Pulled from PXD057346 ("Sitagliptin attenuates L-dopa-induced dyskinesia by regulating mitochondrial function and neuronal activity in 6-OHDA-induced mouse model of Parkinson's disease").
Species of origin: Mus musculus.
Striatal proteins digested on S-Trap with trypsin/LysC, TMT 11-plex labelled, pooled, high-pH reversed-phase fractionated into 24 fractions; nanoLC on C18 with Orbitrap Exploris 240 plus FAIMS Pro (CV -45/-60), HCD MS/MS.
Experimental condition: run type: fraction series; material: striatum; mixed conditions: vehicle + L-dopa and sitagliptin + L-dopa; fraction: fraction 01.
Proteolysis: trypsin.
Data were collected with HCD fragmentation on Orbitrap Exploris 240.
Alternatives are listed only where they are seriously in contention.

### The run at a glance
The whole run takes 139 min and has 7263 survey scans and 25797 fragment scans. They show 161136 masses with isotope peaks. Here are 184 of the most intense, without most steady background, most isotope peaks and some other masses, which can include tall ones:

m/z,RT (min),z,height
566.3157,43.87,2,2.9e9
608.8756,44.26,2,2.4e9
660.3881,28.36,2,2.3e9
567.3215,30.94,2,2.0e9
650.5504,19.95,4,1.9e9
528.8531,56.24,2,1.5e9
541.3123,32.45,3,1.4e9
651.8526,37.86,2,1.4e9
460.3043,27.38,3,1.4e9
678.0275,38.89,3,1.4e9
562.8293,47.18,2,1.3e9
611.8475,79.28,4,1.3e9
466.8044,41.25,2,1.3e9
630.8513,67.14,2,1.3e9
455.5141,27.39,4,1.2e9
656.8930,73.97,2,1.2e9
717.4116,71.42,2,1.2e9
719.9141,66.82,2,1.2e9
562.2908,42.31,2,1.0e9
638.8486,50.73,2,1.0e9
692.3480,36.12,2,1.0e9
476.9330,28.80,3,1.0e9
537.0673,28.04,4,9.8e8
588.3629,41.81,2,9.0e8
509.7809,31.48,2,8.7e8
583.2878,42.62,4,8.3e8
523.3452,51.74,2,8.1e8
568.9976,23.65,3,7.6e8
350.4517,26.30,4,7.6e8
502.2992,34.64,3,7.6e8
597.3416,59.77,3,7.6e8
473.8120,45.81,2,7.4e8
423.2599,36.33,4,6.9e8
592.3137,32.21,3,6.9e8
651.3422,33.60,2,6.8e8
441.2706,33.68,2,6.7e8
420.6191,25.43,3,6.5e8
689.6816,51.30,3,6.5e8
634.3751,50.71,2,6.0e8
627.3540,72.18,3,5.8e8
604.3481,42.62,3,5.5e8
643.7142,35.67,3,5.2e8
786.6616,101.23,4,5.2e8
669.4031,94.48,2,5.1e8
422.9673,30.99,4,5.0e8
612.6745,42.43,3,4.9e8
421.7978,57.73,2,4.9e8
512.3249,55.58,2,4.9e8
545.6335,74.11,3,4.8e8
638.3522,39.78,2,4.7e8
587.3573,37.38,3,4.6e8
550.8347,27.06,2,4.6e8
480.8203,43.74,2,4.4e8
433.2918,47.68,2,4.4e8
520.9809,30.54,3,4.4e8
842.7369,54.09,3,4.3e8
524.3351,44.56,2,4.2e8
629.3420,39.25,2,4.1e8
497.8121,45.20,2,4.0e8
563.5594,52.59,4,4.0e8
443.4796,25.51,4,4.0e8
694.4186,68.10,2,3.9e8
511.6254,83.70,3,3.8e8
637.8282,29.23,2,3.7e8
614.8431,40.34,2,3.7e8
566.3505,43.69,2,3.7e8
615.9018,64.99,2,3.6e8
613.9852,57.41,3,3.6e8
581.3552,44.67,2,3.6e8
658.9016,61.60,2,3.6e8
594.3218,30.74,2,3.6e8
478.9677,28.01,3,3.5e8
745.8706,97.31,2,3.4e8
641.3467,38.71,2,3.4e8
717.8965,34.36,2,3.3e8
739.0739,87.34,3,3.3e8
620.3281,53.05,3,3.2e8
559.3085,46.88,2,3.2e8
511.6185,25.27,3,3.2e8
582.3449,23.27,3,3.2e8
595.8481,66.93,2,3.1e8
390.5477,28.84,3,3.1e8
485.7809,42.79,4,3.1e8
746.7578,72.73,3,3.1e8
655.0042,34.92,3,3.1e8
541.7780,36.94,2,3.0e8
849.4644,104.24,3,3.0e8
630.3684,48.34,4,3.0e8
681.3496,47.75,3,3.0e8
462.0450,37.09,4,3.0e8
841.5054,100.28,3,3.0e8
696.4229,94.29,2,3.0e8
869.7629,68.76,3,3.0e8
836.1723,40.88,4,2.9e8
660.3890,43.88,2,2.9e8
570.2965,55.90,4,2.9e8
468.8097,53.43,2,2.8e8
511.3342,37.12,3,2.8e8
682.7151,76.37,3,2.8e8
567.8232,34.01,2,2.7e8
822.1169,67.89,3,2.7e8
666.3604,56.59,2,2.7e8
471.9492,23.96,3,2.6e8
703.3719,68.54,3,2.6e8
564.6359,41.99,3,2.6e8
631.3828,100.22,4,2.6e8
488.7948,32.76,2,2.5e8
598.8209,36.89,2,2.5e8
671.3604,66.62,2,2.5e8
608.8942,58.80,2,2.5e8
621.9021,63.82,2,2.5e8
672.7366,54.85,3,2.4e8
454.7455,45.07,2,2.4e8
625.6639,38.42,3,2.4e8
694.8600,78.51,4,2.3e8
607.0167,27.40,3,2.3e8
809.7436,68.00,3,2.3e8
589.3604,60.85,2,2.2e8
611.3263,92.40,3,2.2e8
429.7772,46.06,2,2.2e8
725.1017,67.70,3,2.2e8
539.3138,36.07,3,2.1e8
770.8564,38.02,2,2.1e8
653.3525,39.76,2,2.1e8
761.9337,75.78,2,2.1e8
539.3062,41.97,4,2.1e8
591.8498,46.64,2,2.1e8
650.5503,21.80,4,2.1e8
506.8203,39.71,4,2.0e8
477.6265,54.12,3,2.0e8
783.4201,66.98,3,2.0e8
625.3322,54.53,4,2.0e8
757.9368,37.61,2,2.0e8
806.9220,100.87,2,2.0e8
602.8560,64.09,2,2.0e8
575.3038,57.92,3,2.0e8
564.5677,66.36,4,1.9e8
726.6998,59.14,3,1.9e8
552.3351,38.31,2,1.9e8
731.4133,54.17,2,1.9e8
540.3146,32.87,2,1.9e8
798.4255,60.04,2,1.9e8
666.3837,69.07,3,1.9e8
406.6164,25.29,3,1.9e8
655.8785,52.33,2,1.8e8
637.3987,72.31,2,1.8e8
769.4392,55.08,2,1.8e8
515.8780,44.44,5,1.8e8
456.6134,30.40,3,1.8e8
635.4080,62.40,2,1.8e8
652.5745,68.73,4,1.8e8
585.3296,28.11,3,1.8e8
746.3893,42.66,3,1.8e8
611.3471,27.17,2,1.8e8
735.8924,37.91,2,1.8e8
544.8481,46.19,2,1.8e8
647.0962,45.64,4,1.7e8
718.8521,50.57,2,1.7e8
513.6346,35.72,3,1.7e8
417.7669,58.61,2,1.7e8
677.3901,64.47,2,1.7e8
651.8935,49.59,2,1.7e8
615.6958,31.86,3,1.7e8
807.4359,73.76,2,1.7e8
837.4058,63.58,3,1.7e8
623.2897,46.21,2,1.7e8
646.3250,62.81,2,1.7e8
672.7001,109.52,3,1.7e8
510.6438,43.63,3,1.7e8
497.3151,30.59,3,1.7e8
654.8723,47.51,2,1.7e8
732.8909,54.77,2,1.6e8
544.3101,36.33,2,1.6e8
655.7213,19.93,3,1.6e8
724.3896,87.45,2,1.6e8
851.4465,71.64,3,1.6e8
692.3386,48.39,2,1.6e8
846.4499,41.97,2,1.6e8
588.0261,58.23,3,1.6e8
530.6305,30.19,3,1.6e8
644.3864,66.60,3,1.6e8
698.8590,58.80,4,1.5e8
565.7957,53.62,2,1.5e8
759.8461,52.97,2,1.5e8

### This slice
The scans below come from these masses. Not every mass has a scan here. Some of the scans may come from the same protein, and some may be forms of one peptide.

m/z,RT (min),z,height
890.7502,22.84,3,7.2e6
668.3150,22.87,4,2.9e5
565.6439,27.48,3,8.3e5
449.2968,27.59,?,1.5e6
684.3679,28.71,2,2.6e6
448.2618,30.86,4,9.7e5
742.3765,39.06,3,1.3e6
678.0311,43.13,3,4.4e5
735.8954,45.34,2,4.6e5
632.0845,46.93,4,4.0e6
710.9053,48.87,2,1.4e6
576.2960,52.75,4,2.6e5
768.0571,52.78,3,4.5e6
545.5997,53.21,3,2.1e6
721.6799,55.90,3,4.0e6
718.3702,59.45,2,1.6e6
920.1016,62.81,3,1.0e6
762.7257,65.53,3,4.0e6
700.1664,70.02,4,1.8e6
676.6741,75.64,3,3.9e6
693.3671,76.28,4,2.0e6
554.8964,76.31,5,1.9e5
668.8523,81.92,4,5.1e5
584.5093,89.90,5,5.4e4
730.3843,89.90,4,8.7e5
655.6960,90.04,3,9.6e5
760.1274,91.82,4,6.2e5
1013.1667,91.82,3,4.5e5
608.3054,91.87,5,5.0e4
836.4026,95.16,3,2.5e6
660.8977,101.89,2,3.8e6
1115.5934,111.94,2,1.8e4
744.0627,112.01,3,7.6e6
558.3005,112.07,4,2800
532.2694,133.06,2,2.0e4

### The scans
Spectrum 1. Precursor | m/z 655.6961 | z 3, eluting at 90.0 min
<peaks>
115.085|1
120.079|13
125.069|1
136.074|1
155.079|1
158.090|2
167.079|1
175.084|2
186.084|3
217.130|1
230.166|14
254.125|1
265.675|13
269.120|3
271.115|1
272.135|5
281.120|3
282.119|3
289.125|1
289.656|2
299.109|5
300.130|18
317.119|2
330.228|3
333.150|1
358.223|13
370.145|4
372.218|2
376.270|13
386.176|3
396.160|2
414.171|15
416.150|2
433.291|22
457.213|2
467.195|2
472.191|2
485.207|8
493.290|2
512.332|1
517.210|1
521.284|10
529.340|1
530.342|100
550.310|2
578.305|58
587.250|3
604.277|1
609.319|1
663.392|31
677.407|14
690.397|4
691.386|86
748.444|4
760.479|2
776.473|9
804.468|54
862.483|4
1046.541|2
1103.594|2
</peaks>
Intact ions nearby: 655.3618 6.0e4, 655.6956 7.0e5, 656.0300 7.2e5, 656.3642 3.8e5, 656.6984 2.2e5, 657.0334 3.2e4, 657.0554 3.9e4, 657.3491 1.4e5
Ion assignments: 120.079 -> Imm-F | 136.074 -> Imm-Y | 155.079 -> int(PG) | 158.090 -> int(NA-CO) | 186.084 -> int(NA) | 230.166 -> whole tag | 265.675 -> y3++ | 272.135 -> int(PW(+15.99)-CO) | 289.125 -> int(W(+15.99)N-CO) | 300.130 -> int(PW(+15.99)) | 317.119 -> int(W(+15.99)N) | 330.228 -> a1 | 333.150 -> int(NAF) | 358.223 -> b1 | 376.270 -> y1 | 414.171 -> int(PW(+15.99)N) | 433.291 -> y2 | 485.207 -> int(PW(+15.99)NA) | 493.290 -> a2 | 512.332 -> y3-H2O | 521.284 -> b2 | 530.342 -> y3 | 550.310 -> a3 | 578.305 -> b3 | 663.392 -> a4 | 677.407 -> y4 | 691.386 -> b4 | 748.444 -> y5 | 776.473 -> a5 | 804.468 -> b5 | 862.483 -> y6 | 1103.594 -> b7
Best match: (+229.16)-QYGIIPW(+15.99)NAFPGK(+229.16) (70%)
Protein: Neuronal membrane glycoprotein M6-b (Gpm6b, P35803), if the peptide is right

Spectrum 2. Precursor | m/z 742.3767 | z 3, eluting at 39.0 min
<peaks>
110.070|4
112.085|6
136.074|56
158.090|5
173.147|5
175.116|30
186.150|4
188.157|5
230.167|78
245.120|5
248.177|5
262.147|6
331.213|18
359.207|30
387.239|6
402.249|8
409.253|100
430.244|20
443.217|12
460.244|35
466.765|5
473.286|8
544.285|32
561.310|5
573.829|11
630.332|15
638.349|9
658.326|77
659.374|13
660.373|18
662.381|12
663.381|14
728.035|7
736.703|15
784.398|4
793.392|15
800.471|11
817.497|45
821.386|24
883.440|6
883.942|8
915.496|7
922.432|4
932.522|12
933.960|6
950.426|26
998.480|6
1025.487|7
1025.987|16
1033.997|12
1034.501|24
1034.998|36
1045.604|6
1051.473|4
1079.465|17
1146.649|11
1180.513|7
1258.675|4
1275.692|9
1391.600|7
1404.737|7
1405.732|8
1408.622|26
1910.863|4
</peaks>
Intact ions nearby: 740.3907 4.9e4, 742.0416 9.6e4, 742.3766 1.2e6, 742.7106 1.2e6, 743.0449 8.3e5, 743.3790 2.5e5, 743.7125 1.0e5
Ion assignments: 112.085 -> Imm-R-NH3 | 136.074 -> Imm-Y | 158.090 -> y1-NH3 | 175.116 -> y1 | 230.167 -> whole tag | 245.120 -> y2-NH3 | 262.147 -> y2 | 331.213 -> a1 | 359.207 -> b1 | 402.249 -> a2 | 409.253 -> y5++ | 430.244 -> b2 | 443.217 -> y4-NH3 | 460.244 -> y4 | 466.765 -> y6++ | 473.286 -> int(DK(+229.16)) | 544.285 -> b3 | 573.829 -> y8++ | 630.332 -> a4 | 638.349 -> y9++ | 658.326 -> b4 | 736.703 -> precursor-NH3+++ | 784.398 -> y11++ | 793.392 -> a5 | 800.471 -> y5-NH3 | 817.497 -> y5 | 821.386 -> b5 | 883.440 -> b11++ | 883.942 -> b11++ isotope | 915.496 -> y6-NH3 | 922.432 -> a6 | 932.522 -> y6 | 933.960 -> y14++ | 950.426 -> b6 | 1045.604 -> y7 | 1051.473 -> a7 | 1079.465 -> b7 | 1146.649 -> y8 | 1180.513 -> b8 | 1258.675 -> y9-NH3 | 1275.692 -> y9 | 1391.600 -> b10-NH3 | 1404.737 -> y10 | 1405.732 -> y10 isotope | 1408.622 -> b10
Best match: (+229.16)-EANNYEETLDK(+229.16)PTSR (99%)
Protein: Secretogranin-3 (Scg3, P47867)

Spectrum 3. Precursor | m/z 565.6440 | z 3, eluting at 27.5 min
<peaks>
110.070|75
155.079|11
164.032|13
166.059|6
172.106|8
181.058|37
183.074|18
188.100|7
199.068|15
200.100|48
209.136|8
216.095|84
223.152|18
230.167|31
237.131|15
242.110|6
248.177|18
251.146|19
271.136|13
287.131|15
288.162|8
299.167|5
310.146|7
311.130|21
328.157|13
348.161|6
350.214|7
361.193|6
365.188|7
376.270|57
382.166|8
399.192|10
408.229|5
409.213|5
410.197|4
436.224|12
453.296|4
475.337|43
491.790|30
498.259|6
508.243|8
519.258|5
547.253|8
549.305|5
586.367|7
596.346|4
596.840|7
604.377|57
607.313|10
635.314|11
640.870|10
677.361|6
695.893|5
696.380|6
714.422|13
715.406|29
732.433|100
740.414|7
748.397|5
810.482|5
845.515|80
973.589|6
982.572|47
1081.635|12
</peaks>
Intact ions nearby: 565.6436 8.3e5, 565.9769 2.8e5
Ion assignments: 110.070 -> Imm-H | 172.106 -> int(QA-CO) | 188.100 -> a2 | 199.068 -> b2-NH3 | 200.100 -> int(QA) | 209.136 -> int(VH-CO) | 216.095 -> b2 | 223.152 -> int(HL-CO) | 230.167 -> whole tag | 237.131 -> int(VH) | 251.146 -> int(HL) | 271.136 -> int(AQA) | 287.131 -> b3 | 299.167 -> int(AQV) | 328.157 -> int(QAQ) | 350.214 -> int(VHL) | 365.188 -> int(QVH) | 376.270 -> y1 | 399.192 -> int(QAQA) | 436.224 -> int(AQVH) | 475.337 -> y2 | 491.790 -> y6++ | 508.243 -> int(HLQE) | 586.367 -> y3-H2O | 596.346 -> y8-H2O++ | 596.840 -> y8-NH3++ | 604.377 -> y3 | 640.870 -> y9++ | 695.893 -> y10-H2O++ | 696.380 -> y10-NH3++ | 714.422 -> y4-H2O | 715.406 -> y4-NH3 | 732.433 -> y4 | 740.414 -> y11++ | 845.515 -> y5 | 982.572 -> y6 | 1081.635 -> y7
Best match: SQAQAQVHLQEVK(+229.16) (99%)
Protein: Synaptotagmin-5 (Syt5, Q9R0N5)

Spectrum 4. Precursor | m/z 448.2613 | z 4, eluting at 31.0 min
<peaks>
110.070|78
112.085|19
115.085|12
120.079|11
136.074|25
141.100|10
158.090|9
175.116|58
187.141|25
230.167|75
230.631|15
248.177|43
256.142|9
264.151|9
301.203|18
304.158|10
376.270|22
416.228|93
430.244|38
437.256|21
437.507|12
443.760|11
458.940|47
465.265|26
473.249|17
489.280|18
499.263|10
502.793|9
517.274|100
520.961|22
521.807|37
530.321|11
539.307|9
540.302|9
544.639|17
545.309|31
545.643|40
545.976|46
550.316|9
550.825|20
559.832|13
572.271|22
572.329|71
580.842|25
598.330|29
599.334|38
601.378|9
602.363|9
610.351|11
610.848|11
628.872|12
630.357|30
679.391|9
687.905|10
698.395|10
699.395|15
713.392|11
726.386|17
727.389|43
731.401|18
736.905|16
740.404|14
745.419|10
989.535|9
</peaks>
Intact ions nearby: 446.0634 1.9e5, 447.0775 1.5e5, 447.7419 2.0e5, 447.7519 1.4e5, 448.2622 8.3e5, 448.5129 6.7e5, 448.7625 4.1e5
Ion assignments: 112.085 -> Imm-R-NH3 | 158.090 -> y1-NH3 | 175.116 -> y1 | 230.167 -> whole tag | 230.631 -> y3++ | 301.203 -> b1 | 304.158 -> y2 | 416.228 -> b2 | 443.760 -> precursor-H2O++++ | 458.940 -> y9+++ | 465.265 -> y5-NH3++ | 489.280 -> a3 | 499.263 -> b3-H2O | 517.274 -> b3 | 521.807 -> y6-NH3++ | 530.321 -> y6++ | 539.307 -> b10+++ | 572.271 -> y4-NH3 | 572.329 -> y7-NH3++ | 580.842 -> y7++ | 601.378 -> b7++ | 602.363 -> a4 | 628.872 -> y8-NH3++ | 630.357 -> b4 | 679.391 -> y9-NH3++ | 687.905 -> y9++ | 713.392 -> b5-H2O | 731.401 -> b5 | 736.905 -> y10-NH3++ | 745.419 -> y10++
Best match: (+229.16)-ADTLTLK(+229.16)ERER (99%)
Protein: Septin-2 (Septin2, P42208)

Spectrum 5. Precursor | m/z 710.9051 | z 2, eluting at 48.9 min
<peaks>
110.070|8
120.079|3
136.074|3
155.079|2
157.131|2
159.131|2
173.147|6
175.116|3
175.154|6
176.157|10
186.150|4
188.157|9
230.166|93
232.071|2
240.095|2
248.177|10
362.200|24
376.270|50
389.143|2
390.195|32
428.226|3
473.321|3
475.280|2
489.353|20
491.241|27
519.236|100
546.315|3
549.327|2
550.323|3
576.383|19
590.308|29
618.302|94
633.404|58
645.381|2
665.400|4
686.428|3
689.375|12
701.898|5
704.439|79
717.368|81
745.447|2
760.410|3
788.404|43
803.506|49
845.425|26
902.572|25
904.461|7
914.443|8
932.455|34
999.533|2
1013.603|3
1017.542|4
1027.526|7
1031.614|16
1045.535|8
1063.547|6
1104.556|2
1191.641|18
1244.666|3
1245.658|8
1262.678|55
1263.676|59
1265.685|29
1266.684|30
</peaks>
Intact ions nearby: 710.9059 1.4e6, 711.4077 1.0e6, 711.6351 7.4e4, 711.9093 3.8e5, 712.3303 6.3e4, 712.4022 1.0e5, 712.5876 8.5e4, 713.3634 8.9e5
Ion assignments: 230.166 -> whole tag | 362.200 -> a1 | 376.270 -> y1 | 390.195 -> b1 | 489.353 -> y2 | 491.241 -> a2 | 519.236 -> b2 | 576.383 -> y3 | 590.308 -> a3 | 618.302 -> b3 | 633.404 -> y4 | 686.428 -> y5-H2O | 689.375 -> a4 | 701.898 -> precursor-H2O++ | 704.439 -> y5 | 717.368 -> b4 | 760.410 -> a5 | 788.404 -> b5 | 803.506 -> y6 | 845.425 -> b6 | 902.572 -> y7 | 904.461 -> a7 | 914.443 -> b7-H2O | 932.455 -> b7 | 1013.603 -> y8-H2O | 1017.542 -> a8 | 1027.526 -> b8-H2O | 1031.614 -> y8 | 1045.535 -> b8
Best match: (+229.16)-C(+57.02)EVVAGSLK(+229.16) (99%)
Protein: von Willebrand factor A domain-containing protein 8 (Vwa8, Q8CC88)

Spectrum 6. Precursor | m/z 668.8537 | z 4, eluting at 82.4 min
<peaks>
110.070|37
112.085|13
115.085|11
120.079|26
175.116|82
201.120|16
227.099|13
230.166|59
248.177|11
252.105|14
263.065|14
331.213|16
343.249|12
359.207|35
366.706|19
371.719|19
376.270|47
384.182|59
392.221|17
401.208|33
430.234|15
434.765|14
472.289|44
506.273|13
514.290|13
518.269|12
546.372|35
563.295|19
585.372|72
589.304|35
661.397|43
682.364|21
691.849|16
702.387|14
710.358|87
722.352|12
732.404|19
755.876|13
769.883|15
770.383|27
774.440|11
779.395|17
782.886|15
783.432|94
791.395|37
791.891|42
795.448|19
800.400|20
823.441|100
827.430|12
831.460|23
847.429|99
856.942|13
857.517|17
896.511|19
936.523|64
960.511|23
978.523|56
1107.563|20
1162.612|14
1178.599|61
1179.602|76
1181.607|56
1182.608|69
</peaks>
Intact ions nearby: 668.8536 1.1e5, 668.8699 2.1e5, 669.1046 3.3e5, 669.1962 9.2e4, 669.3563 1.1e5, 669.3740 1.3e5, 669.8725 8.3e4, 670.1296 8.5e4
Ion assignments: 112.085 -> Imm-R-NH3 | 175.116 -> y1 | 230.166 -> whole tag | 343.249 -> b1 | 371.719 -> y6++ | 430.234 -> y4 | 472.289 -> b2 | 585.372 -> b3 | 691.849 -> y12-NH3++ | 732.404 -> b4 | 755.876 -> y13-H2O++ | 783.432 -> b5-CH4SO | 791.395 -> y14-H2O++ | 791.891 -> y14-NH3++ | 800.400 -> y14++ | 847.429 -> b5 | 856.942 -> y15++ | 896.511 -> b6-CH4SO | 960.511 -> b6
Best match: (+229.16)-LELM(+15.99)DIIAENVLSEDRRGPTR (99%)
Protein: Vacuolar protein sorting-associated protein 33A (Vps33a, Q9D2N9)
Likely also present: (+229.16)-EFGFIIPER (2+), giving 401.208 -> y3 | 506.273 -> b2 | 514.290 -> y4 | 563.295 -> b3 | 710.358 -> b4 | 774.440 -> y6 | 823.441 -> b5 | 831.460 -> y7 | 936.523 -> b6 | 978.523 -> y8 | 1162.612 -> b8

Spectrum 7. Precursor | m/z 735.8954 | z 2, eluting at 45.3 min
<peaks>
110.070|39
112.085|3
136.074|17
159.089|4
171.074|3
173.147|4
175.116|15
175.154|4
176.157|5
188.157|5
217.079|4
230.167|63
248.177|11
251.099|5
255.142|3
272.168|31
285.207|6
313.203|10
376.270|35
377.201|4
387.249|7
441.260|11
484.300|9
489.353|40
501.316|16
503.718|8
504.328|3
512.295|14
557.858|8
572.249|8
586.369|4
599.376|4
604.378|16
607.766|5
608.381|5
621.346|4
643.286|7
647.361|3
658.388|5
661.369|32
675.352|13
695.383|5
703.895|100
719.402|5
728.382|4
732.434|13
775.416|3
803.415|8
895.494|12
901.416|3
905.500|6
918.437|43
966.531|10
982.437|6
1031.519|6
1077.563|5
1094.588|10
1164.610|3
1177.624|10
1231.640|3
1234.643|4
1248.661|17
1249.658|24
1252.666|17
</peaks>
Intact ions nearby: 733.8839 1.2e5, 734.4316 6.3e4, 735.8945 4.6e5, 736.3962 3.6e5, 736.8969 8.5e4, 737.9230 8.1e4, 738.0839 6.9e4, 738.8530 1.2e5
Ion assignments: 136.074 -> Imm-Y | 230.167 -> whole tag | 376.270 -> y1 | 377.201 -> b1 | 441.260 -> b2-CH4SO | 489.353 -> y2 | 512.295 -> b3-CH4SO | 586.369 -> y3-H2O | 604.378 -> y3 | 675.352 -> b4-CH4SO | 703.895 -> precursor-CH4SO++ | 732.434 -> y4 | 803.415 -> b5-CH4SO | 895.494 -> y5 | 918.437 -> b6-CH4SO | 966.531 -> y6 | 982.437 -> b6 | 1031.519 -> b7-CH4SO | 1077.563 -> y7-NH3 | 1094.588 -> y7
Best match: (+229.16)-M(+15.99)QAYQDIK(+229.16) (99%)
Protein: Neuronal membrane glycoprotein M6-b (Gpm6b, P35803)

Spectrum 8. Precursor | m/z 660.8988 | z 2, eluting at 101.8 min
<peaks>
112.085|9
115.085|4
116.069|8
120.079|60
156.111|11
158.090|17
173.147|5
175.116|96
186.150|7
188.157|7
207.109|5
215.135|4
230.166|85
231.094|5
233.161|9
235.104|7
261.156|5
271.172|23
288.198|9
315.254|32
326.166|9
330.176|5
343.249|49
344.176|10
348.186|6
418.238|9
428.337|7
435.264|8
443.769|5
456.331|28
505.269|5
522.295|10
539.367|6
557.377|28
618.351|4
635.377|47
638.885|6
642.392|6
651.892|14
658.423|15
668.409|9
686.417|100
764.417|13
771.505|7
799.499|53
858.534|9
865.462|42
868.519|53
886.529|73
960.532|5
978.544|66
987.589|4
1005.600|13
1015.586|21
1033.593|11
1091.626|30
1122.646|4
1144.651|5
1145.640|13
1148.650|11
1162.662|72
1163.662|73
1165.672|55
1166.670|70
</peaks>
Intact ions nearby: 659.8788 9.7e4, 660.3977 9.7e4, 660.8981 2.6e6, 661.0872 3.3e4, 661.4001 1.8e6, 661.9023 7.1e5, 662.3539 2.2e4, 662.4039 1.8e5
Ion assignments: 112.085 -> Imm-R-NH3 | 120.079 -> Imm-F | 158.090 -> y1-NH3 | 175.116 -> y1 | 207.109 -> int(SF-CO) | 215.135 -> int(LT) | 230.166 -> whole tag | 231.094 -> int(TE) | 233.161 -> int(FL-CO) | 235.104 -> int(SF) | 261.156 -> int(FL) | 271.172 -> y2-NH3 | 288.198 -> y2 | 315.254 -> a1 | 326.166 -> int(LTE-H2O) | 330.176 -> int(LSF-H2O) | 343.249 -> b1 | 344.176 -> int(LTE) | 348.186 -> int(LSF) | 418.238 -> y3-NH3 | 428.337 -> a2 | 435.264 -> y3 | 456.331 -> b2 | 505.269 -> y4-NH3 | 522.295 -> y4 | 539.367 -> b3-H2O | 557.377 -> b3 | 618.351 -> y5-NH3 | 635.377 -> y5 | 651.892 -> precursor-H2O++ | 658.423 -> a4 | 668.409 -> b4-H2O | 686.417 -> b4 | 764.417 -> y6 | 771.505 -> a5 | 799.499 -> b5 | 858.534 -> a6 | 865.462 -> y7 | 868.519 -> b6-H2O | 886.529 -> b6 | 960.532 -> y8-H2O | 978.544 -> y8 | 1005.600 -> a7 | 1015.586 -> b7-H2O | 1033.593 -> b7
Best match: (+229.16)-LLTELSFLR (99%)
Protein: Tripartite motif-containing protein 46 (Trim46, Q7TNM2)

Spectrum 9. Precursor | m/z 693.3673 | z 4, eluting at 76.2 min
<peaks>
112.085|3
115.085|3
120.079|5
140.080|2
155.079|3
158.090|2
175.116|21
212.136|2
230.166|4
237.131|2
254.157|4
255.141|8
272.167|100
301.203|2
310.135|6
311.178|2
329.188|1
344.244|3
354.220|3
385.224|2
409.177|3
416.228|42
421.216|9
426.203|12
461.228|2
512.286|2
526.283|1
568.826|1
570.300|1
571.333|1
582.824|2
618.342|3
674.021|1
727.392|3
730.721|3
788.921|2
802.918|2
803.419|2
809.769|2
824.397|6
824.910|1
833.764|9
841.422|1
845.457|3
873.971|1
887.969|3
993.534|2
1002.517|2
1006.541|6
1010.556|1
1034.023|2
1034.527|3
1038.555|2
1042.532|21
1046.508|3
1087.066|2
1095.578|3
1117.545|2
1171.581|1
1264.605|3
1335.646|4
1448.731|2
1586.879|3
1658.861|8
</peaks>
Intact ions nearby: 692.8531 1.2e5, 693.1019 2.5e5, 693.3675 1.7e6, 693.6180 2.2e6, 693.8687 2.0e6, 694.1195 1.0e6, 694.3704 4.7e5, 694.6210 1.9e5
Ion assignments: 112.085 -> Imm-R-NH3 | 120.079 -> Imm-F | 155.079 -> int(PG) | 158.090 -> y1-NH3 | 175.116 -> y1 | 230.166 -> whole tag | 254.157 -> y2-H2O | 255.141 -> y2-NH3 | 272.167 -> y2 | 301.203 -> b1 | 310.135 -> int(PPD) | 311.178 -> int(PGR) | 416.228 -> b2 | 421.216 -> b6++ | 426.203 -> int(DPGR) | 461.228 -> b7-NH3++ | 526.283 -> b8++ | 570.300 -> b4 | 582.824 -> b9++ | 618.342 -> b10++ | 674.021 -> b17+++ | 727.392 -> b12++ | 730.721 -> b19+++ | 824.397 -> b6-NH3 | 833.764 -> b22+++ | 841.422 -> b6 | 845.457 -> b14-NH3++ | 1034.527 -> b8-NH3 | 1046.508 -> y10-H2O | 1087.066 -> b19-NH3++ | 1095.578 -> b19++
Best match: (+229.16)-ADPGRDPLLAFAPRPSELGPPDPR (99%)
Protein: Leucine zipper putative tumor suppressor 3 (Lzts3, A2AHG0)

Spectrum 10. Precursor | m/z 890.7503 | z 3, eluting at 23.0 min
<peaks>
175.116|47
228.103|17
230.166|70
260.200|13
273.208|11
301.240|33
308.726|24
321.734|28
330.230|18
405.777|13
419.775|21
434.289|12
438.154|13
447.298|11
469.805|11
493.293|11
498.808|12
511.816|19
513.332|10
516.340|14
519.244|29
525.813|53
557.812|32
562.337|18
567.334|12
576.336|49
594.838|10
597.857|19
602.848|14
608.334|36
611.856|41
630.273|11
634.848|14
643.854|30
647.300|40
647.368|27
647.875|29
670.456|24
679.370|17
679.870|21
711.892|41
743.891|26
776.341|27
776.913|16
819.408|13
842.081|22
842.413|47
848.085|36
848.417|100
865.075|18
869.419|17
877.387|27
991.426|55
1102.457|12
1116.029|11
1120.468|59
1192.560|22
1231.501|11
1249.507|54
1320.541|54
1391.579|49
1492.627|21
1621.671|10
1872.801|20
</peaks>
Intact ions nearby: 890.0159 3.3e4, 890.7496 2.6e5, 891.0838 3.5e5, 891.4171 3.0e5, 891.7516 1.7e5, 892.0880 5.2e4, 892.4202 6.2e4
Ion assignments: 175.116 -> y1 | 230.166 -> whole tag | 519.244 -> y4 | 630.273 -> y5-NH3 | 647.300 -> y5 | 670.456 -> b2-CH4SO | 776.341 -> y6 | 869.419 -> precursor-CH4SO+++ | 877.387 -> y7 | 991.426 -> y8 | 1102.457 -> y9-H2O | 1120.468 -> y9 | 1231.501 -> y10-H2O | 1249.507 -> y10 | 1320.541 -> y11 | 1391.579 -> y12 | 1492.627 -> y13 | 1621.671 -> y14 | 1872.801 -> y17-CH4SO
Best match: (+229.16)-M(+15.99)K(+229.16)PAM(+15.99)ETAAEENTEQSQER (99%)
Protein: Neuronal membrane glycoprotein M6-b (Gpm6b, P35803)

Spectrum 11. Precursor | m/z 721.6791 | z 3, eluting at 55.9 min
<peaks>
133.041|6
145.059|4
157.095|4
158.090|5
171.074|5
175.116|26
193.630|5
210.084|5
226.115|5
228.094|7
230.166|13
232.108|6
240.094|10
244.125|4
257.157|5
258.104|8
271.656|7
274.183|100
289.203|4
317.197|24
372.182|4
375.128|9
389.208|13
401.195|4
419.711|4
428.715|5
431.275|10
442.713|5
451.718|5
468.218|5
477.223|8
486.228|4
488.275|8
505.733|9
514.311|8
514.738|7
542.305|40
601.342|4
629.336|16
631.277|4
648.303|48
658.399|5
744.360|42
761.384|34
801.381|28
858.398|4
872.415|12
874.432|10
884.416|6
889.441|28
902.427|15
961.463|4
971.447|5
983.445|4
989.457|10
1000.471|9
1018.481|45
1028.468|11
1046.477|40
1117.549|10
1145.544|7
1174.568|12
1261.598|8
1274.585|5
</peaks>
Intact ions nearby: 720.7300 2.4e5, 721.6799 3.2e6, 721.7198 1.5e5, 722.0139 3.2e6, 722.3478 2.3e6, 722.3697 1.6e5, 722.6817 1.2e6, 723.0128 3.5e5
Ion assignments: 133.041 -> Imm-C(cam) | 145.059 -> int(SG) | 157.095 -> int(GV) | 158.090 -> y1-NH3 | 175.116 -> y1 | 226.115 -> int(PQ) | 230.166 -> whole tag | 240.094 -> int(EQ-H2O) | 244.125 -> int(SGV) | 257.157 -> y2-NH3 | 258.104 -> int(EQ) | 274.183 -> y2 | 289.203 -> a1 | 317.197 -> b1 | 372.182 -> y3-NH3 | 375.128 -> int(C(+57.02)VD) | 389.208 -> y3 | 488.275 -> y4 | 514.311 -> a3 | 542.305 -> b3 | 601.342 -> a4 | 629.336 -> b4 | 631.277 -> y5-NH3 | 648.303 -> y5 | 744.360 -> b5 | 761.384 -> y6 | 801.381 -> b6 | 872.415 -> y7-NH3 | 874.432 -> a7 | 884.416 -> b7-H2O | 889.441 -> y7 | 902.427 -> b7 | 961.463 -> a8 | 971.447 -> b8-H2O | 989.457 -> b8 | 1000.471 -> y8-H2O | 1018.481 -> y8 | 1028.468 -> b9-H2O | 1046.477 -> b9 | 1117.549 -> y9 | 1145.544 -> b10 | 1174.568 -> y10 | 1261.598 -> y11 | 1274.585 -> b11
Best match: (+229.16)-SPQSN(+0.98)GTSGVEQIC(+57.02)VDVR (99%)
Protein: Neuronal membrane glycoprotein M6-b (Gpm6b, P35803)

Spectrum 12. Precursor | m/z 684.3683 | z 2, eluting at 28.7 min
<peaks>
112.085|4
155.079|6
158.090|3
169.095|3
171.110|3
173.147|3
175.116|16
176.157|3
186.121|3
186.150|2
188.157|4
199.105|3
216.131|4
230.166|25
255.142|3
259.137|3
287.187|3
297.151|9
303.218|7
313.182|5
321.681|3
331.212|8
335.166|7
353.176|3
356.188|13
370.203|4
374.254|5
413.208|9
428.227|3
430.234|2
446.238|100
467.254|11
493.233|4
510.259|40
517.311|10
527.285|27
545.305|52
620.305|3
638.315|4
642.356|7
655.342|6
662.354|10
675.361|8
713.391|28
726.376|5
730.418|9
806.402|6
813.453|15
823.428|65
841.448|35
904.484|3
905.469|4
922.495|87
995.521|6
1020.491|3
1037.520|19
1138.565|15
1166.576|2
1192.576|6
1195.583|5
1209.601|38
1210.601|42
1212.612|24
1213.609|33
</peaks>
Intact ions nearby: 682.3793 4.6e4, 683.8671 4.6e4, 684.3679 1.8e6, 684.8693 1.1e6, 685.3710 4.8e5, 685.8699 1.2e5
Ion assignments: 112.085 -> Imm-R-NH3 | 155.079 -> int(PG) | 158.090 -> y1-NH3 | 169.095 -> int(PA) | 171.110 -> int(PT-CO) | 175.116 -> y1 | 199.105 -> int(PT) | 230.166 -> whole tag | 255.142 -> y5-H2O++ | 259.137 -> y2-NH3 | 297.151 -> int(PAQ) | 303.218 -> a1 | 331.212 -> b1 | 353.176 -> int(PGPT) | 356.188 -> y3-NH3 | 413.208 -> y4-NH3 | 428.227 -> b2-H2O | 430.234 -> y4 | 446.238 -> b2 | 510.259 -> y5-NH3 | 517.311 -> a3 | 527.285 -> y5 | 545.305 -> b3 | 638.315 -> y6-NH3 | 642.356 -> b4 | 655.342 -> y6 | 675.361 -> precursor-H2O++ | 713.391 -> b5 | 726.376 -> y7 | 806.402 -> y8-NH3 | 813.453 -> a6 | 823.428 -> y8 | 841.448 -> b6 | 904.484 -> y9-H2O | 905.469 -> y9-NH3 | 922.495 -> y9 | 995.521 -> b8 | 1020.491 -> y10-NH3 | 1037.520 -> y10
Best match: (+229.16)-TDVPAQPGPTR (99%)
Protein: Tripartite motif-containing protein 46 (Trim46, Q7TNM2)

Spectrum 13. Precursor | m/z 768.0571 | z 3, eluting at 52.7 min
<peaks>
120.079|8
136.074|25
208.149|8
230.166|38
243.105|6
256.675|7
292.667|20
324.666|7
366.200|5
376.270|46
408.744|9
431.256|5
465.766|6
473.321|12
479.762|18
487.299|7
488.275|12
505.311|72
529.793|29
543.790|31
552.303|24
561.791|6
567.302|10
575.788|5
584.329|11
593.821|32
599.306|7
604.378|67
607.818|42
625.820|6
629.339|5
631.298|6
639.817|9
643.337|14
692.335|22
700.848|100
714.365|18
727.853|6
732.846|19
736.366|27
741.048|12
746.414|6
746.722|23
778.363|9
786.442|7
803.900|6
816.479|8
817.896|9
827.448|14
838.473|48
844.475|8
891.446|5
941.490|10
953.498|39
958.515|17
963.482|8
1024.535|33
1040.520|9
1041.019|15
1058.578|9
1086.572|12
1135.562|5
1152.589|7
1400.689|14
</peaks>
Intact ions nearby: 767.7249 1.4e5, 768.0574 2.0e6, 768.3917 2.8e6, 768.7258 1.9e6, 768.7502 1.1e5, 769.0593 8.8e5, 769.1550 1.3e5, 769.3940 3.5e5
Ion assignments: 120.079 -> Imm-F | 136.074 -> Imm-Y | 230.166 -> whole tag | 324.666 -> b3++ | 376.270 -> y1 | 487.299 -> y2-H2O | 505.311 -> y2 | 575.788 -> b7++ | 584.329 -> b3-CH4SO | 604.378 -> y3 | 631.298 -> b3-NH3 | 639.817 -> b8++ | 732.846 -> b10++ | 746.722 -> precursor-CH4SO+++ | 778.363 -> b4-NH3 | 838.473 -> y5 | 844.475 -> b5-CH4SO | 891.446 -> b5-NH3 | 953.498 -> y6 | 958.515 -> b6-CH4SO | 963.482 -> y14++ | 1024.535 -> y7 | 1086.572 -> b7-CH4SO | 1135.562 -> y8-NH3 | 1152.589 -> y8 | 1400.689 -> b10-CH4SO
Best match: (+229.16)-M(+15.99)RDFINQQADAYVEK(+229.16) (99%)
Protein: Secretogranin-3 (Scg3, P47867)

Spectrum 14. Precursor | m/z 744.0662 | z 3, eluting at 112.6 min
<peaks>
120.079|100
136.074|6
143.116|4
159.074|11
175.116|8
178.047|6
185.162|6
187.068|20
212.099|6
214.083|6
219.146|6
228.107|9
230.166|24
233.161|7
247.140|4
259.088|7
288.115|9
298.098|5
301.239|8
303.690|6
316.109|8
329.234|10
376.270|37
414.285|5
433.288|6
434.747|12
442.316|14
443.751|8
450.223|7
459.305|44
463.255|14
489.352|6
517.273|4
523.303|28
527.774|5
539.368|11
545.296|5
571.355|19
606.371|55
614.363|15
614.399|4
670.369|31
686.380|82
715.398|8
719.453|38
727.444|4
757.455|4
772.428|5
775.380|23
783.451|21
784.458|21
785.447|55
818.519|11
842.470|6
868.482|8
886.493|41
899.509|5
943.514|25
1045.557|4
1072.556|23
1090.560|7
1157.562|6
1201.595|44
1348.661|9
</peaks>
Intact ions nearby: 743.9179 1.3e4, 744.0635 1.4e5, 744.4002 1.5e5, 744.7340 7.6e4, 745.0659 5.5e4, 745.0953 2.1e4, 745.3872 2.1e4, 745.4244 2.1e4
Ion assignments: 120.079 -> Imm-F | 159.074 -> int(TG) | 187.068 -> int(GE) | 219.146 -> int(FV-CO) | 230.166 -> whole tag | 247.140 -> int(FV) | 259.088 -> int(EE) | 288.115 -> int(TGE) | 298.098 -> int(GEE-H2O) | 301.239 -> a1 | 316.109 -> int(GEE) | 329.234 -> b1 | 376.270 -> y1 | 442.316 -> b2 | 459.305 -> y2-CH4SO | 523.303 -> y2 | 571.355 -> b3 | 606.371 -> y3-CH4SO | 670.369 -> y3 | 686.380 -> b4 | 719.453 -> y4-CH4SO | 757.455 -> a5 | 783.451 -> y4 | 785.447 -> b5 | 818.519 -> y5-CH4SO | 868.482 -> b6-H2O | 886.493 -> b6 | 943.514 -> b7 | 1072.556 -> b8 | 1201.595 -> b9 | 1348.661 -> b10
Best match: (+229.16)-VLEDVTGEEFVLFM(+15.99)K(+229.16) (99%)
Protein: Apoptosis inhibitor 5 (Api5, O35841)

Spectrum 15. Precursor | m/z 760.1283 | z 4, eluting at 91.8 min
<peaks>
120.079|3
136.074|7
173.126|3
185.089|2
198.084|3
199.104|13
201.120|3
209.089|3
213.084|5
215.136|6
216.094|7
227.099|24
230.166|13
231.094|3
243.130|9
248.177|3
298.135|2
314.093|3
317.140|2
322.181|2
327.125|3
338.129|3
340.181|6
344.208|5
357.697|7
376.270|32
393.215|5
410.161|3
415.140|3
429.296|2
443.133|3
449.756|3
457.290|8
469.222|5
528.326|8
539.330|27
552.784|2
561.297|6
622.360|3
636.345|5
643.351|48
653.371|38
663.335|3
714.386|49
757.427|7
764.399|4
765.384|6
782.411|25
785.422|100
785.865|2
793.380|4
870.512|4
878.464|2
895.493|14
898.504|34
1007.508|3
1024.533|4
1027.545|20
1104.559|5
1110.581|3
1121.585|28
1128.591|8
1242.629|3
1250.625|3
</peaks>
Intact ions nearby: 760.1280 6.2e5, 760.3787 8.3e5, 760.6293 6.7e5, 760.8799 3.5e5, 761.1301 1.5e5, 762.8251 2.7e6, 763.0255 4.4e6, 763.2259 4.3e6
Ion assignments: 136.074 -> Imm-Y | 173.126 -> int(SL-CO) | 198.084 -> int(TN-H2O) | 199.104 -> int(EP-CO) | 201.120 -> int(SL) | 209.089 -> int(EP-H2O) | 213.084 -> int(ET-H2O) | 215.136 -> int(IE-CO) | 216.094 -> int(TN) | 227.099 -> int(EP) | 230.166 -> whole tag | 231.094 -> int(ET) | 243.130 -> int(IE) | 317.140 -> int(TNT) | 340.181 -> int(LEP) | 344.208 -> b1 | 376.270 -> y1 | 429.296 -> a2 | 457.290 -> b2 | 469.222 -> int(LEPE) | 528.326 -> b3 | 539.330 -> y2 | 552.784 -> y7-NH3++ | 561.297 -> y7++ | 636.345 -> y3-NH3 | 643.351 -> b4 | 653.371 -> y3 | 714.386 -> b5 | 757.427 -> a6 | 764.399 -> y4-H2O | 765.384 -> y4-NH3 | 782.411 -> y4 | 785.422 -> b6 | 870.512 -> a7 | 878.464 -> y5-NH3 | 895.493 -> y5 | 898.504 -> b7 | 1007.508 -> y6-NH3 | 1024.533 -> y6 | 1027.545 -> b8 | 1104.559 -> y7-NH3 | 1110.581 -> b9-H2O | 1121.585 -> y7 | 1128.591 -> b9 | 1242.629 -> b10 | 1250.625 -> y8
Best match: (+229.16)-NLADAAIETNTEDSLEPELENYK(+229.16) (99%)
Protein: von Willebrand factor A domain-containing protein 8 (Vwa8, Q8CC88)

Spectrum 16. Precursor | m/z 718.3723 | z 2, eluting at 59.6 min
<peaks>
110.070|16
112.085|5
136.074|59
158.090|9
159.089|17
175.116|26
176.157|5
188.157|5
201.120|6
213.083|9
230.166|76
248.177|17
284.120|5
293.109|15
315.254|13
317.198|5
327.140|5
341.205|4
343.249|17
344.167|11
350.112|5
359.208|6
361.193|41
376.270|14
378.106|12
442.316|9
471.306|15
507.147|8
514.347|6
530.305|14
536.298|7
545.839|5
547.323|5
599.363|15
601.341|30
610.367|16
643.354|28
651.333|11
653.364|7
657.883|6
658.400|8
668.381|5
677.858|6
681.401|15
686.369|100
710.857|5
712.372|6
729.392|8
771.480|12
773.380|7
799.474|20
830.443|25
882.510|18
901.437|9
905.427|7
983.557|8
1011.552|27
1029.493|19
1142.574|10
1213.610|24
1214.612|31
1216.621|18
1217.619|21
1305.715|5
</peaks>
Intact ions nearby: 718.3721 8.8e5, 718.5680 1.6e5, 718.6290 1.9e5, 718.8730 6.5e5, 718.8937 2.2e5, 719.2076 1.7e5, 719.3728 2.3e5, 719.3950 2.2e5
Ion assignments: 112.085 -> Imm-R-NH3 | 158.090 -> y1-NH3 | 159.089 -> Imm-W | 175.116 -> y1 | 230.166 -> whole tag | 315.254 -> a1 | 343.249 -> b1 | 344.167 -> y2-NH3 | 361.193 -> y2 | 471.306 -> b2 | 599.363 -> b3 | 668.381 -> b4-H2O | 686.369 -> precursor-CH4SO++ | 771.480 -> a5 | 773.380 -> y6-CH4SO | 799.474 -> b5 | 882.510 -> b6-CH4SO | 901.437 -> y7-CH4SO | 1011.552 -> b7-CH4SO | 1029.493 -> y8-CH4SO
Best match: (+229.16)-LQQSLM(+15.99)EWR (99%)
Protein: von Willebrand factor A domain-containing protein 8 (Vwa8, Q8CC88)

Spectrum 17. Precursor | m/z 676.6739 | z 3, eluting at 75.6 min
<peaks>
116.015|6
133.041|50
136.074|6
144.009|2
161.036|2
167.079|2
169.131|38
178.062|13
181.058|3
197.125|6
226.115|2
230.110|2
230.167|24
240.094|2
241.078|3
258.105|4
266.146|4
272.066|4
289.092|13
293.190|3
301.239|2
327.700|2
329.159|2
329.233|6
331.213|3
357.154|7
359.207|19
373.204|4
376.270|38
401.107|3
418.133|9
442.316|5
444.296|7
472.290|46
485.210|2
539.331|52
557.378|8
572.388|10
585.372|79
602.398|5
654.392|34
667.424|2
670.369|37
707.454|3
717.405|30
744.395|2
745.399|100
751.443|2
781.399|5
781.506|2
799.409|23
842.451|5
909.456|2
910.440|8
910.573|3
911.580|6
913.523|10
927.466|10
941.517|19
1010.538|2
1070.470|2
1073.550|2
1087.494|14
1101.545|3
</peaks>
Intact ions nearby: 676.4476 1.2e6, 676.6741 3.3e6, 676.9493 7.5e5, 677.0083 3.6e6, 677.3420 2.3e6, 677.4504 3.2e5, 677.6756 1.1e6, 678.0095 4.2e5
Ion assignments: 133.041 -> Imm-C(cam) | 136.074 -> Imm-Y | 169.131 -> int(PV-CO) | 197.125 -> int(PV) | 230.110 -> int(QE-CO) | 230.167 -> whole tag | 240.094 -> int(QE-H2O) | 258.105 -> int(QE) | 289.092 -> int(C(+57.02)Q) | 331.213 -> a1 | 357.154 -> int(C(+57.02)PV) | 359.207 -> b1 | 376.270 -> y1 | 418.133 -> int(C(+57.02)QE) | 444.296 -> a2 | 472.290 -> b2 | 485.210 -> int(PVC(+57.02)Q) | 539.331 -> y2 | 557.378 -> a3 | 585.372 -> b3 | 670.369 -> y3 | 717.405 -> a4 | 745.399 -> b4 | 781.399 -> y4-H2O | 799.409 -> y4 | 842.451 -> b5 | 909.456 -> y5-H2O | 910.440 -> y5-NH3 | 913.523 -> a6 | 927.466 -> y5 | 941.517 -> b6 | 1070.470 -> y6-NH3 | 1073.550 -> a7 | 1087.494 -> y6 | 1101.545 -> b7
Best match: (+229.16)-ELLC(+57.02)PVC(+57.02)QEMYK(+229.16) (99%)
Protein: Tripartite motif-containing protein 46 (Trim46, Q7TNM2)

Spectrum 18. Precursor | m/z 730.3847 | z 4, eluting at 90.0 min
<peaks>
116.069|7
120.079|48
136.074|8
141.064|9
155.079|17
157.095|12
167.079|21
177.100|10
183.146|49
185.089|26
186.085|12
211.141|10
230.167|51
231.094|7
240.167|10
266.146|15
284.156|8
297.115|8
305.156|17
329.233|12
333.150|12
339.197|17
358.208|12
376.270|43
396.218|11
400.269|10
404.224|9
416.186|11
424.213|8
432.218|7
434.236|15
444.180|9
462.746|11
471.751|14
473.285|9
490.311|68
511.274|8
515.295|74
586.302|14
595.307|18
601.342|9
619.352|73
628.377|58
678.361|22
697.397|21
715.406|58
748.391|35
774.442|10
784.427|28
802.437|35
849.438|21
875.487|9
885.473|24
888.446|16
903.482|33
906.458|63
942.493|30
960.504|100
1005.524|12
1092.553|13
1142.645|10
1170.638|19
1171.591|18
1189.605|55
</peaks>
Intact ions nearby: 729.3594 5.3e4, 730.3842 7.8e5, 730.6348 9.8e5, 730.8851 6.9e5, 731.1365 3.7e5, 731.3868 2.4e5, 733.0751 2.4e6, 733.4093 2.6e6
Ion assignments: 120.079 -> Imm-F | 155.079 -> int(GP) | 157.095 -> int(VG) | 167.079 -> int(PS-H2O) | 183.146 -> int(PI-CO) | 185.089 -> int(PS) | 186.085 -> int(QG) | 211.141 -> int(PI) | 230.167 -> whole tag | 231.094 -> int(TE) | 266.146 -> int(VPS-H2O) | 284.156 -> int(VPS) | 329.233 -> b1 | 333.150 -> int(GAGF) | 339.197 -> int(PIQ) | 376.270 -> y1 | 396.218 -> int(GPIQ) | 400.269 -> b2 | 473.285 -> y2-NH3 | 490.311 -> y2 | 515.295 -> b3 | 586.302 -> y9-H2O++ | 595.307 -> y9++ | 601.342 -> y3-H2O | 619.352 -> y3 | 628.377 -> b4 | 697.397 -> b5-H2O | 715.406 -> b5 | 748.391 -> y4 | 774.442 -> a6 | 784.427 -> b6-H2O | 802.437 -> b6 | 849.438 -> y5 | 875.487 -> a7 | 885.473 -> b7-H2O | 888.446 -> y6-H2O | 903.482 -> b7 | 906.458 -> y6 | 942.493 -> b8-H2O | 960.504 -> b8 | 1005.524 -> y7 | 1092.553 -> y8 | 1142.645 -> a10 | 1170.638 -> b10 | 1171.591 -> y9-H2O | 1189.605 -> y9
Best match: (+229.16)-VADLSSTGPIQGAGFVPSVGTEENK(+229.16) (99%)
Protein: Microtubule-associated protein (Map4, A0A0G2JFH2)

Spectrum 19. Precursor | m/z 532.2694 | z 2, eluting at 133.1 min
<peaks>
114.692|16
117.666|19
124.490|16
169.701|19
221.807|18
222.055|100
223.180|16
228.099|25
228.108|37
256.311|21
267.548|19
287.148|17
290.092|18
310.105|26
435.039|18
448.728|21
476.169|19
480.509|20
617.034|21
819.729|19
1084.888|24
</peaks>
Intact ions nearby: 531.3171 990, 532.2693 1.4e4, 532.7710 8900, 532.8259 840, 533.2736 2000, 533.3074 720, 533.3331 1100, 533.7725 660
Ion assignments: none made
Best match: none found

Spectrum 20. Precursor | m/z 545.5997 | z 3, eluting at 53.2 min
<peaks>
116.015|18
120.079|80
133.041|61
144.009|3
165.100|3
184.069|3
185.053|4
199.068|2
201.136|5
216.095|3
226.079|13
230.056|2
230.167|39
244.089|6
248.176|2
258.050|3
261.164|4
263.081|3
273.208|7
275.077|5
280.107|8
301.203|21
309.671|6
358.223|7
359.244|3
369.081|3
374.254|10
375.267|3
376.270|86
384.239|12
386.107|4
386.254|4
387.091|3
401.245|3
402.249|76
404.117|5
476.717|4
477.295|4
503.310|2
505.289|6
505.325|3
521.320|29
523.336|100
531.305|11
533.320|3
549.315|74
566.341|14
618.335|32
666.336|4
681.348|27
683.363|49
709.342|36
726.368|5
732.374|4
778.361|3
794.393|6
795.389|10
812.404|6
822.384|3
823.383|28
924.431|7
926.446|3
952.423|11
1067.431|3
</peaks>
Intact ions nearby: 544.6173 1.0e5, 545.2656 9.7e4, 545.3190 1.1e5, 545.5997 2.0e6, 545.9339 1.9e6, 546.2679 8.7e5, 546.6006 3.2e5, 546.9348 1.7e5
Ion assignments: 120.079 -> Imm-F | 133.041 -> Imm-C(cam) | 216.095 -> int(NE-CO) | 226.079 -> int(NE-H2O) | 230.167 -> whole tag | 244.089 -> int(NE) | 273.208 -> a1 | 275.077 -> int(C(+57.02)N) | 301.203 -> b1 | 359.244 -> y1-NH3 | 374.254 -> a2 | 376.270 -> y1 | 384.239 -> b2-H2O | 386.107 -> int(C(+57.02)NE-H2O) | 402.249 -> b2 | 404.117 -> int(C(+57.02)NE) | 505.325 -> y2-H2O | 521.320 -> a3 | 523.336 -> y2 | 531.305 -> b3-H2O | 549.315 -> b3 | 666.336 -> y3-NH3 | 681.348 -> a4 | 683.363 -> y3 | 709.342 -> b4 | 794.393 -> y4-H2O | 795.389 -> a5 | 812.404 -> y4 | 823.383 -> b5 | 924.431 -> a6 | 926.446 -> y5 | 952.423 -> b6
Best match: (+229.16)-ATFC(+57.02)NEC(+57.02)FK(+229.16) (99%)
Protein: Tripartite motif-containing protein 46 (Trim46, Q7TNM2)

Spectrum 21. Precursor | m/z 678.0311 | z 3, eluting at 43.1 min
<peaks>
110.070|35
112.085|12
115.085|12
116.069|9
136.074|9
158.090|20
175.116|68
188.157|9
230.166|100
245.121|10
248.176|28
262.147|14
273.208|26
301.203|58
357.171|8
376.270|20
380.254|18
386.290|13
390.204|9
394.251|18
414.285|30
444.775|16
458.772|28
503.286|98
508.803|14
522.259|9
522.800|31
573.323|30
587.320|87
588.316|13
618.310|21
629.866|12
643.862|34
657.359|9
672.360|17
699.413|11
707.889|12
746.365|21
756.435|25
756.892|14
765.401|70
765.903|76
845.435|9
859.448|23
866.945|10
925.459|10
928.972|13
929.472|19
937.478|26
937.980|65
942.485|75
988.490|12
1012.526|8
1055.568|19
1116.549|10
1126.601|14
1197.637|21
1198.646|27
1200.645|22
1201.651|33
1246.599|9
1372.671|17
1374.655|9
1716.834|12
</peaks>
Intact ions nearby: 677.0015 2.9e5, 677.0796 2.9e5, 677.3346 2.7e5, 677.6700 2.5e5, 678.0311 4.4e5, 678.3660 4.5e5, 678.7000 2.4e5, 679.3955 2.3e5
Ion assignments: 112.085 -> Imm-R-NH3 | 158.090 -> y1-NH3 | 175.116 -> y1 | 230.166 -> whole tag | 245.121 -> y2-NH3 | 262.147 -> y2 | 273.208 -> a1 | 301.203 -> b1 | 357.171 -> int(LQD) | 390.204 -> y3 | 394.251 -> b3++ | 458.772 -> b4++ | 503.286 -> y4 | 522.800 -> b5++ | 587.320 -> b6++ | 618.310 -> y5 | 643.862 -> b7++ | 672.360 -> precursor-NH3+++ | 707.889 -> b8++ | 746.365 -> y6 | 756.892 -> b9-NH3++ | 765.401 -> b9++ | 765.903 -> b9++ isotope | 859.448 -> y7 | 988.490 -> y8 | 1116.549 -> y9
Best match: (+229.16)-AK(+229.16)EEQELQDIQSR (99%)
Protein: Neuronal membrane glycoprotein M6-b (Gpm6b, P35803)
Likely also present: (+229.16)-ALPSTGPQSLR (2+), giving 414.285 -> b2 | 657.359 -> y6 | 699.413 -> b5 | 756.435 -> b6 | 845.435 -> y8 | 942.485 -> y9 | 1055.568 -> y10

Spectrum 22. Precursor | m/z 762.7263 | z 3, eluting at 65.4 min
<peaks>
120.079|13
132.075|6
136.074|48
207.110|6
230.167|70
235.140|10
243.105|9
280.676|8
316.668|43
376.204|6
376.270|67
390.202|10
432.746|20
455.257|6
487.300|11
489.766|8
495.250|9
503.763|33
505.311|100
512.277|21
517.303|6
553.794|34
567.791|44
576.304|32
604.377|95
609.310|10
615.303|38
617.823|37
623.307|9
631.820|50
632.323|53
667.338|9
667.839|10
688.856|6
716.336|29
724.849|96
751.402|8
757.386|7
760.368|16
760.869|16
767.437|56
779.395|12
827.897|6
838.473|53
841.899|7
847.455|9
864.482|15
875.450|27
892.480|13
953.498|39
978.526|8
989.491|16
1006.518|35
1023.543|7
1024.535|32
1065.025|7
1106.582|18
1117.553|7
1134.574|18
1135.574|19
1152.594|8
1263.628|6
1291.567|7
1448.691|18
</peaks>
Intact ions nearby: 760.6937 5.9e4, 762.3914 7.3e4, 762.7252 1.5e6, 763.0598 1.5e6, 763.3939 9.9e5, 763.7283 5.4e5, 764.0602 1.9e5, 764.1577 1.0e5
Against scan 13, this peptide measures about 15.99 Da lighter. Recurring here: scan 13's y1, y2, y3, y5, y6, y7 and y8. Moved by the same mass, divided by the ion's charge: that scan's b3++ to 316.668, b7++ to 567.791, b8++ to 631.820, b10++ to 724.849.
Ion assignments: 120.079 -> Imm-F | 136.074 -> Imm-Y | 230.167 -> whole tag | 243.105 -> int(NQ) | 316.668 -> b3++ | 376.270 -> y1 | 390.202 -> b4++ | 487.300 -> y2-H2O | 495.250 -> b6-NH3++ | 503.763 -> b6++ | 505.311 -> y2 | 517.303 -> b2 | 567.791 -> b7++ | 604.377 -> y3 | 615.303 -> b3-NH3 | 623.307 -> b8-NH3++ | 631.820 -> b8++ | 632.323 -> b3 | 667.338 -> b9++ | 667.839 -> b9++ isotope | 716.336 -> b10-NH3++ | 724.849 -> b10++ | 751.402 -> a4 | 760.368 -> b11++ | 760.869 -> b11++ isotope | 767.437 -> y4 | 779.395 -> b4 | 838.473 -> y5 | 841.899 -> b12++ | 864.482 -> a5 | 875.450 -> b5-NH3 | 892.480 -> b5 | 953.498 -> y6 | 978.526 -> a6 | 989.491 -> b6-NH3 | 1006.518 -> b6 | 1024.535 -> y7 | 1106.582 -> a7 | 1117.553 -> b7-NH3 | 1134.574 -> b7 | 1135.574 -> y8-NH3 | 1152.594 -> y8 | 1263.628 -> y9-NH3 | 1448.691 -> b10
Best match: (+229.16)-MRDFINQQADAYVEK(+229.16) (99%)
Protein: Secretogranin-3 (Scg3, P47867)

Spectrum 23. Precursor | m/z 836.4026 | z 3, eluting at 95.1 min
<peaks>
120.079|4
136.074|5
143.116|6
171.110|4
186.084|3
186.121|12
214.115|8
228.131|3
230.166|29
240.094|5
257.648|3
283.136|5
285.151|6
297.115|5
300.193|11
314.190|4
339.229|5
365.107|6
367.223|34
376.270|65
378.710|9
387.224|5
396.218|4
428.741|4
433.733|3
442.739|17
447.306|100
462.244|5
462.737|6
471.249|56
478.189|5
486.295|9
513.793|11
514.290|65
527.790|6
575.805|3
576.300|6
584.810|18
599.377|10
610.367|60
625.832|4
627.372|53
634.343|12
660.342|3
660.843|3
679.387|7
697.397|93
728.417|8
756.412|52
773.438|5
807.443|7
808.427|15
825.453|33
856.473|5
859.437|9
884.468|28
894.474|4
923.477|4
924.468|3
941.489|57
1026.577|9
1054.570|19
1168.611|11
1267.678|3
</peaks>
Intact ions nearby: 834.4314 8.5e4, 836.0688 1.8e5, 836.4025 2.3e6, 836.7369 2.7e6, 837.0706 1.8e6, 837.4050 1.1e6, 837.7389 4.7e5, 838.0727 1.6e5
Ion assignments: none made
Best match: no reliable match

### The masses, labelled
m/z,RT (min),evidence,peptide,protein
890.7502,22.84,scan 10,(+229.16)-M(+15.99)K(+229.16)PAM(+15.99)ETAAEENTEQSQER,Gpm6b
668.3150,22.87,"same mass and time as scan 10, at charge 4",(+229.16)-M(+15.99)K(+229.16)PAM(+15.99)ETAAEENTEQSQER,Gpm6b
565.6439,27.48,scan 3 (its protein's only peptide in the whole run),SQAQAQVHLQEVK(+229.16),Syt5 (rests on one peptide)
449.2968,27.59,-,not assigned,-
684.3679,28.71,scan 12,(+229.16)-TDVPAQPGPTR,Trim46
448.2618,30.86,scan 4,(+229.16)-ADTLTLK(+229.16)ERER,Septin2
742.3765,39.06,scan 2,(+229.16)-EANNYEETLDK(+229.16)PTSR,Scg3
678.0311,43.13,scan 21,(+229.16)-AK(+229.16)EEQELQDIQSR,Gpm6b
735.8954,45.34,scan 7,(+229.16)-M(+15.99)QAYQDIK(+229.16),Gpm6b
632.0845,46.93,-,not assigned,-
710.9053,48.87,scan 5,(+229.16)-C(+57.02)EVVAGSLK(+229.16),Vwa8
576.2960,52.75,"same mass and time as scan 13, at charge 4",(+229.16)-M(+15.99)RDFINQQADAYVEK(+229.16),Scg3
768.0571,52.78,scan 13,(+229.16)-M(+15.99)RDFINQQADAYVEK(+229.16),Scg3
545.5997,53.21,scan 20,(+229.16)-ATFC(+57.02)NEC(+57.02)FK(+229.16),Trim46
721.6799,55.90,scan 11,(+229.16)-SPQSN(+0.98)GTSGVEQIC(+57.02)VDVR,Gpm6b
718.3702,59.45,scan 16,(+229.16)-LQQSLM(+15.99)EWR,Vwa8
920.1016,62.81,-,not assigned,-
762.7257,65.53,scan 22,(+229.16)-MRDFINQQADAYVEK(+229.16),Scg3
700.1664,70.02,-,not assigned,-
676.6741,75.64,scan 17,(+229.16)-ELLC(+57.02)PVC(+57.02)QEMYK(+229.16),Trim46
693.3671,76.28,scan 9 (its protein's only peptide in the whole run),(+229.16)-ADPGRDPLLAFAPRPSELGPPDPR,Lzts3 (rests on one peptide)
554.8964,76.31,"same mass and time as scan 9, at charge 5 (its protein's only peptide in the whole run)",(+229.16)-ADPGRDPLLAFAPRPSELGPPDPR,Lzts3 (rests on one peptide)
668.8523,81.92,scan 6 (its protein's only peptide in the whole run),(+229.16)-LELM(+15.99)DIIAENVLSEDRRGPTR,Vps33a (rests on one peptide)
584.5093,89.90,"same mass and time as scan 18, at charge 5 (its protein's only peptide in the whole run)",(+229.16)-VADLSSTGPIQGAGFVPSVGTEENK(+229.16),Map4 (rests on one peptide)
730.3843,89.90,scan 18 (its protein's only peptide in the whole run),(+229.16)-VADLSSTGPIQGAGFVPSVGTEENK(+229.16),Map4 (rests on one peptide)
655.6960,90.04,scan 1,(+229.16)-QYGIIPW(+15.99)NAFPGK(+229.16) (uncertain),"Gpm6b, if the peptide is right"
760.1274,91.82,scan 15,(+229.16)-NLADAAIETNTEDSLEPELENYK(+229.16),Vwa8
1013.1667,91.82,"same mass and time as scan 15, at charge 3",(+229.16)-NLADAAIETNTEDSLEPELENYK(+229.16),Vwa8
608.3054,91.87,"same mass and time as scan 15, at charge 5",(+229.16)-NLADAAIETNTEDSLEPELENYK(+229.16),Vwa8
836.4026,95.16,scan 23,not assigned,-
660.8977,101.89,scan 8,(+229.16)-LLTELSFLR,Trim46
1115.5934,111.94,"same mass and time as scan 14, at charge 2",(+229.16)-VLEDVTGEEFVLFM(+15.99)K(+229.16),Api5
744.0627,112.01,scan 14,(+229.16)-VLEDVTGEEFVLFM(+15.99)K(+229.16),Api5
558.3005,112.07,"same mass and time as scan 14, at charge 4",(+229.16)-VLEDVTGEEFVLFM(+15.99)K(+229.16),Api5
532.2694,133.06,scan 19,not assigned,-

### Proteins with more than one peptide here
- Scans 2, 13 and 22: 2 peptides of Secretogranin-3 (Scg3, P47867). These scans cover residues 207-221 and 439-453 of its 471 residues.
- Scans 5, 15 and 16: 3 peptides of von Willebrand factor A domain-containing protein 8 (Vwa8, Q8CC88). These scans cover residues 700-731 and 1517-1525 of its 1905 residues.
- Scans 7, 10, 11 and 21: 4 peptides of Neuronal membrane glycoprotein M6-b (Gpm6b, P35803). These scans cover residues 1-19, 213-230 and 299-319 of its 328 residues. Scan 1 may belong here too.
- Scans 8, 12, 17 and 20: 4 peptides of Tripartite motif-containing protein 46 (Trim46, Q7TNM2). These scans cover residues 30-41, 191-199, 420-428 and 469-479 of its 759 residues.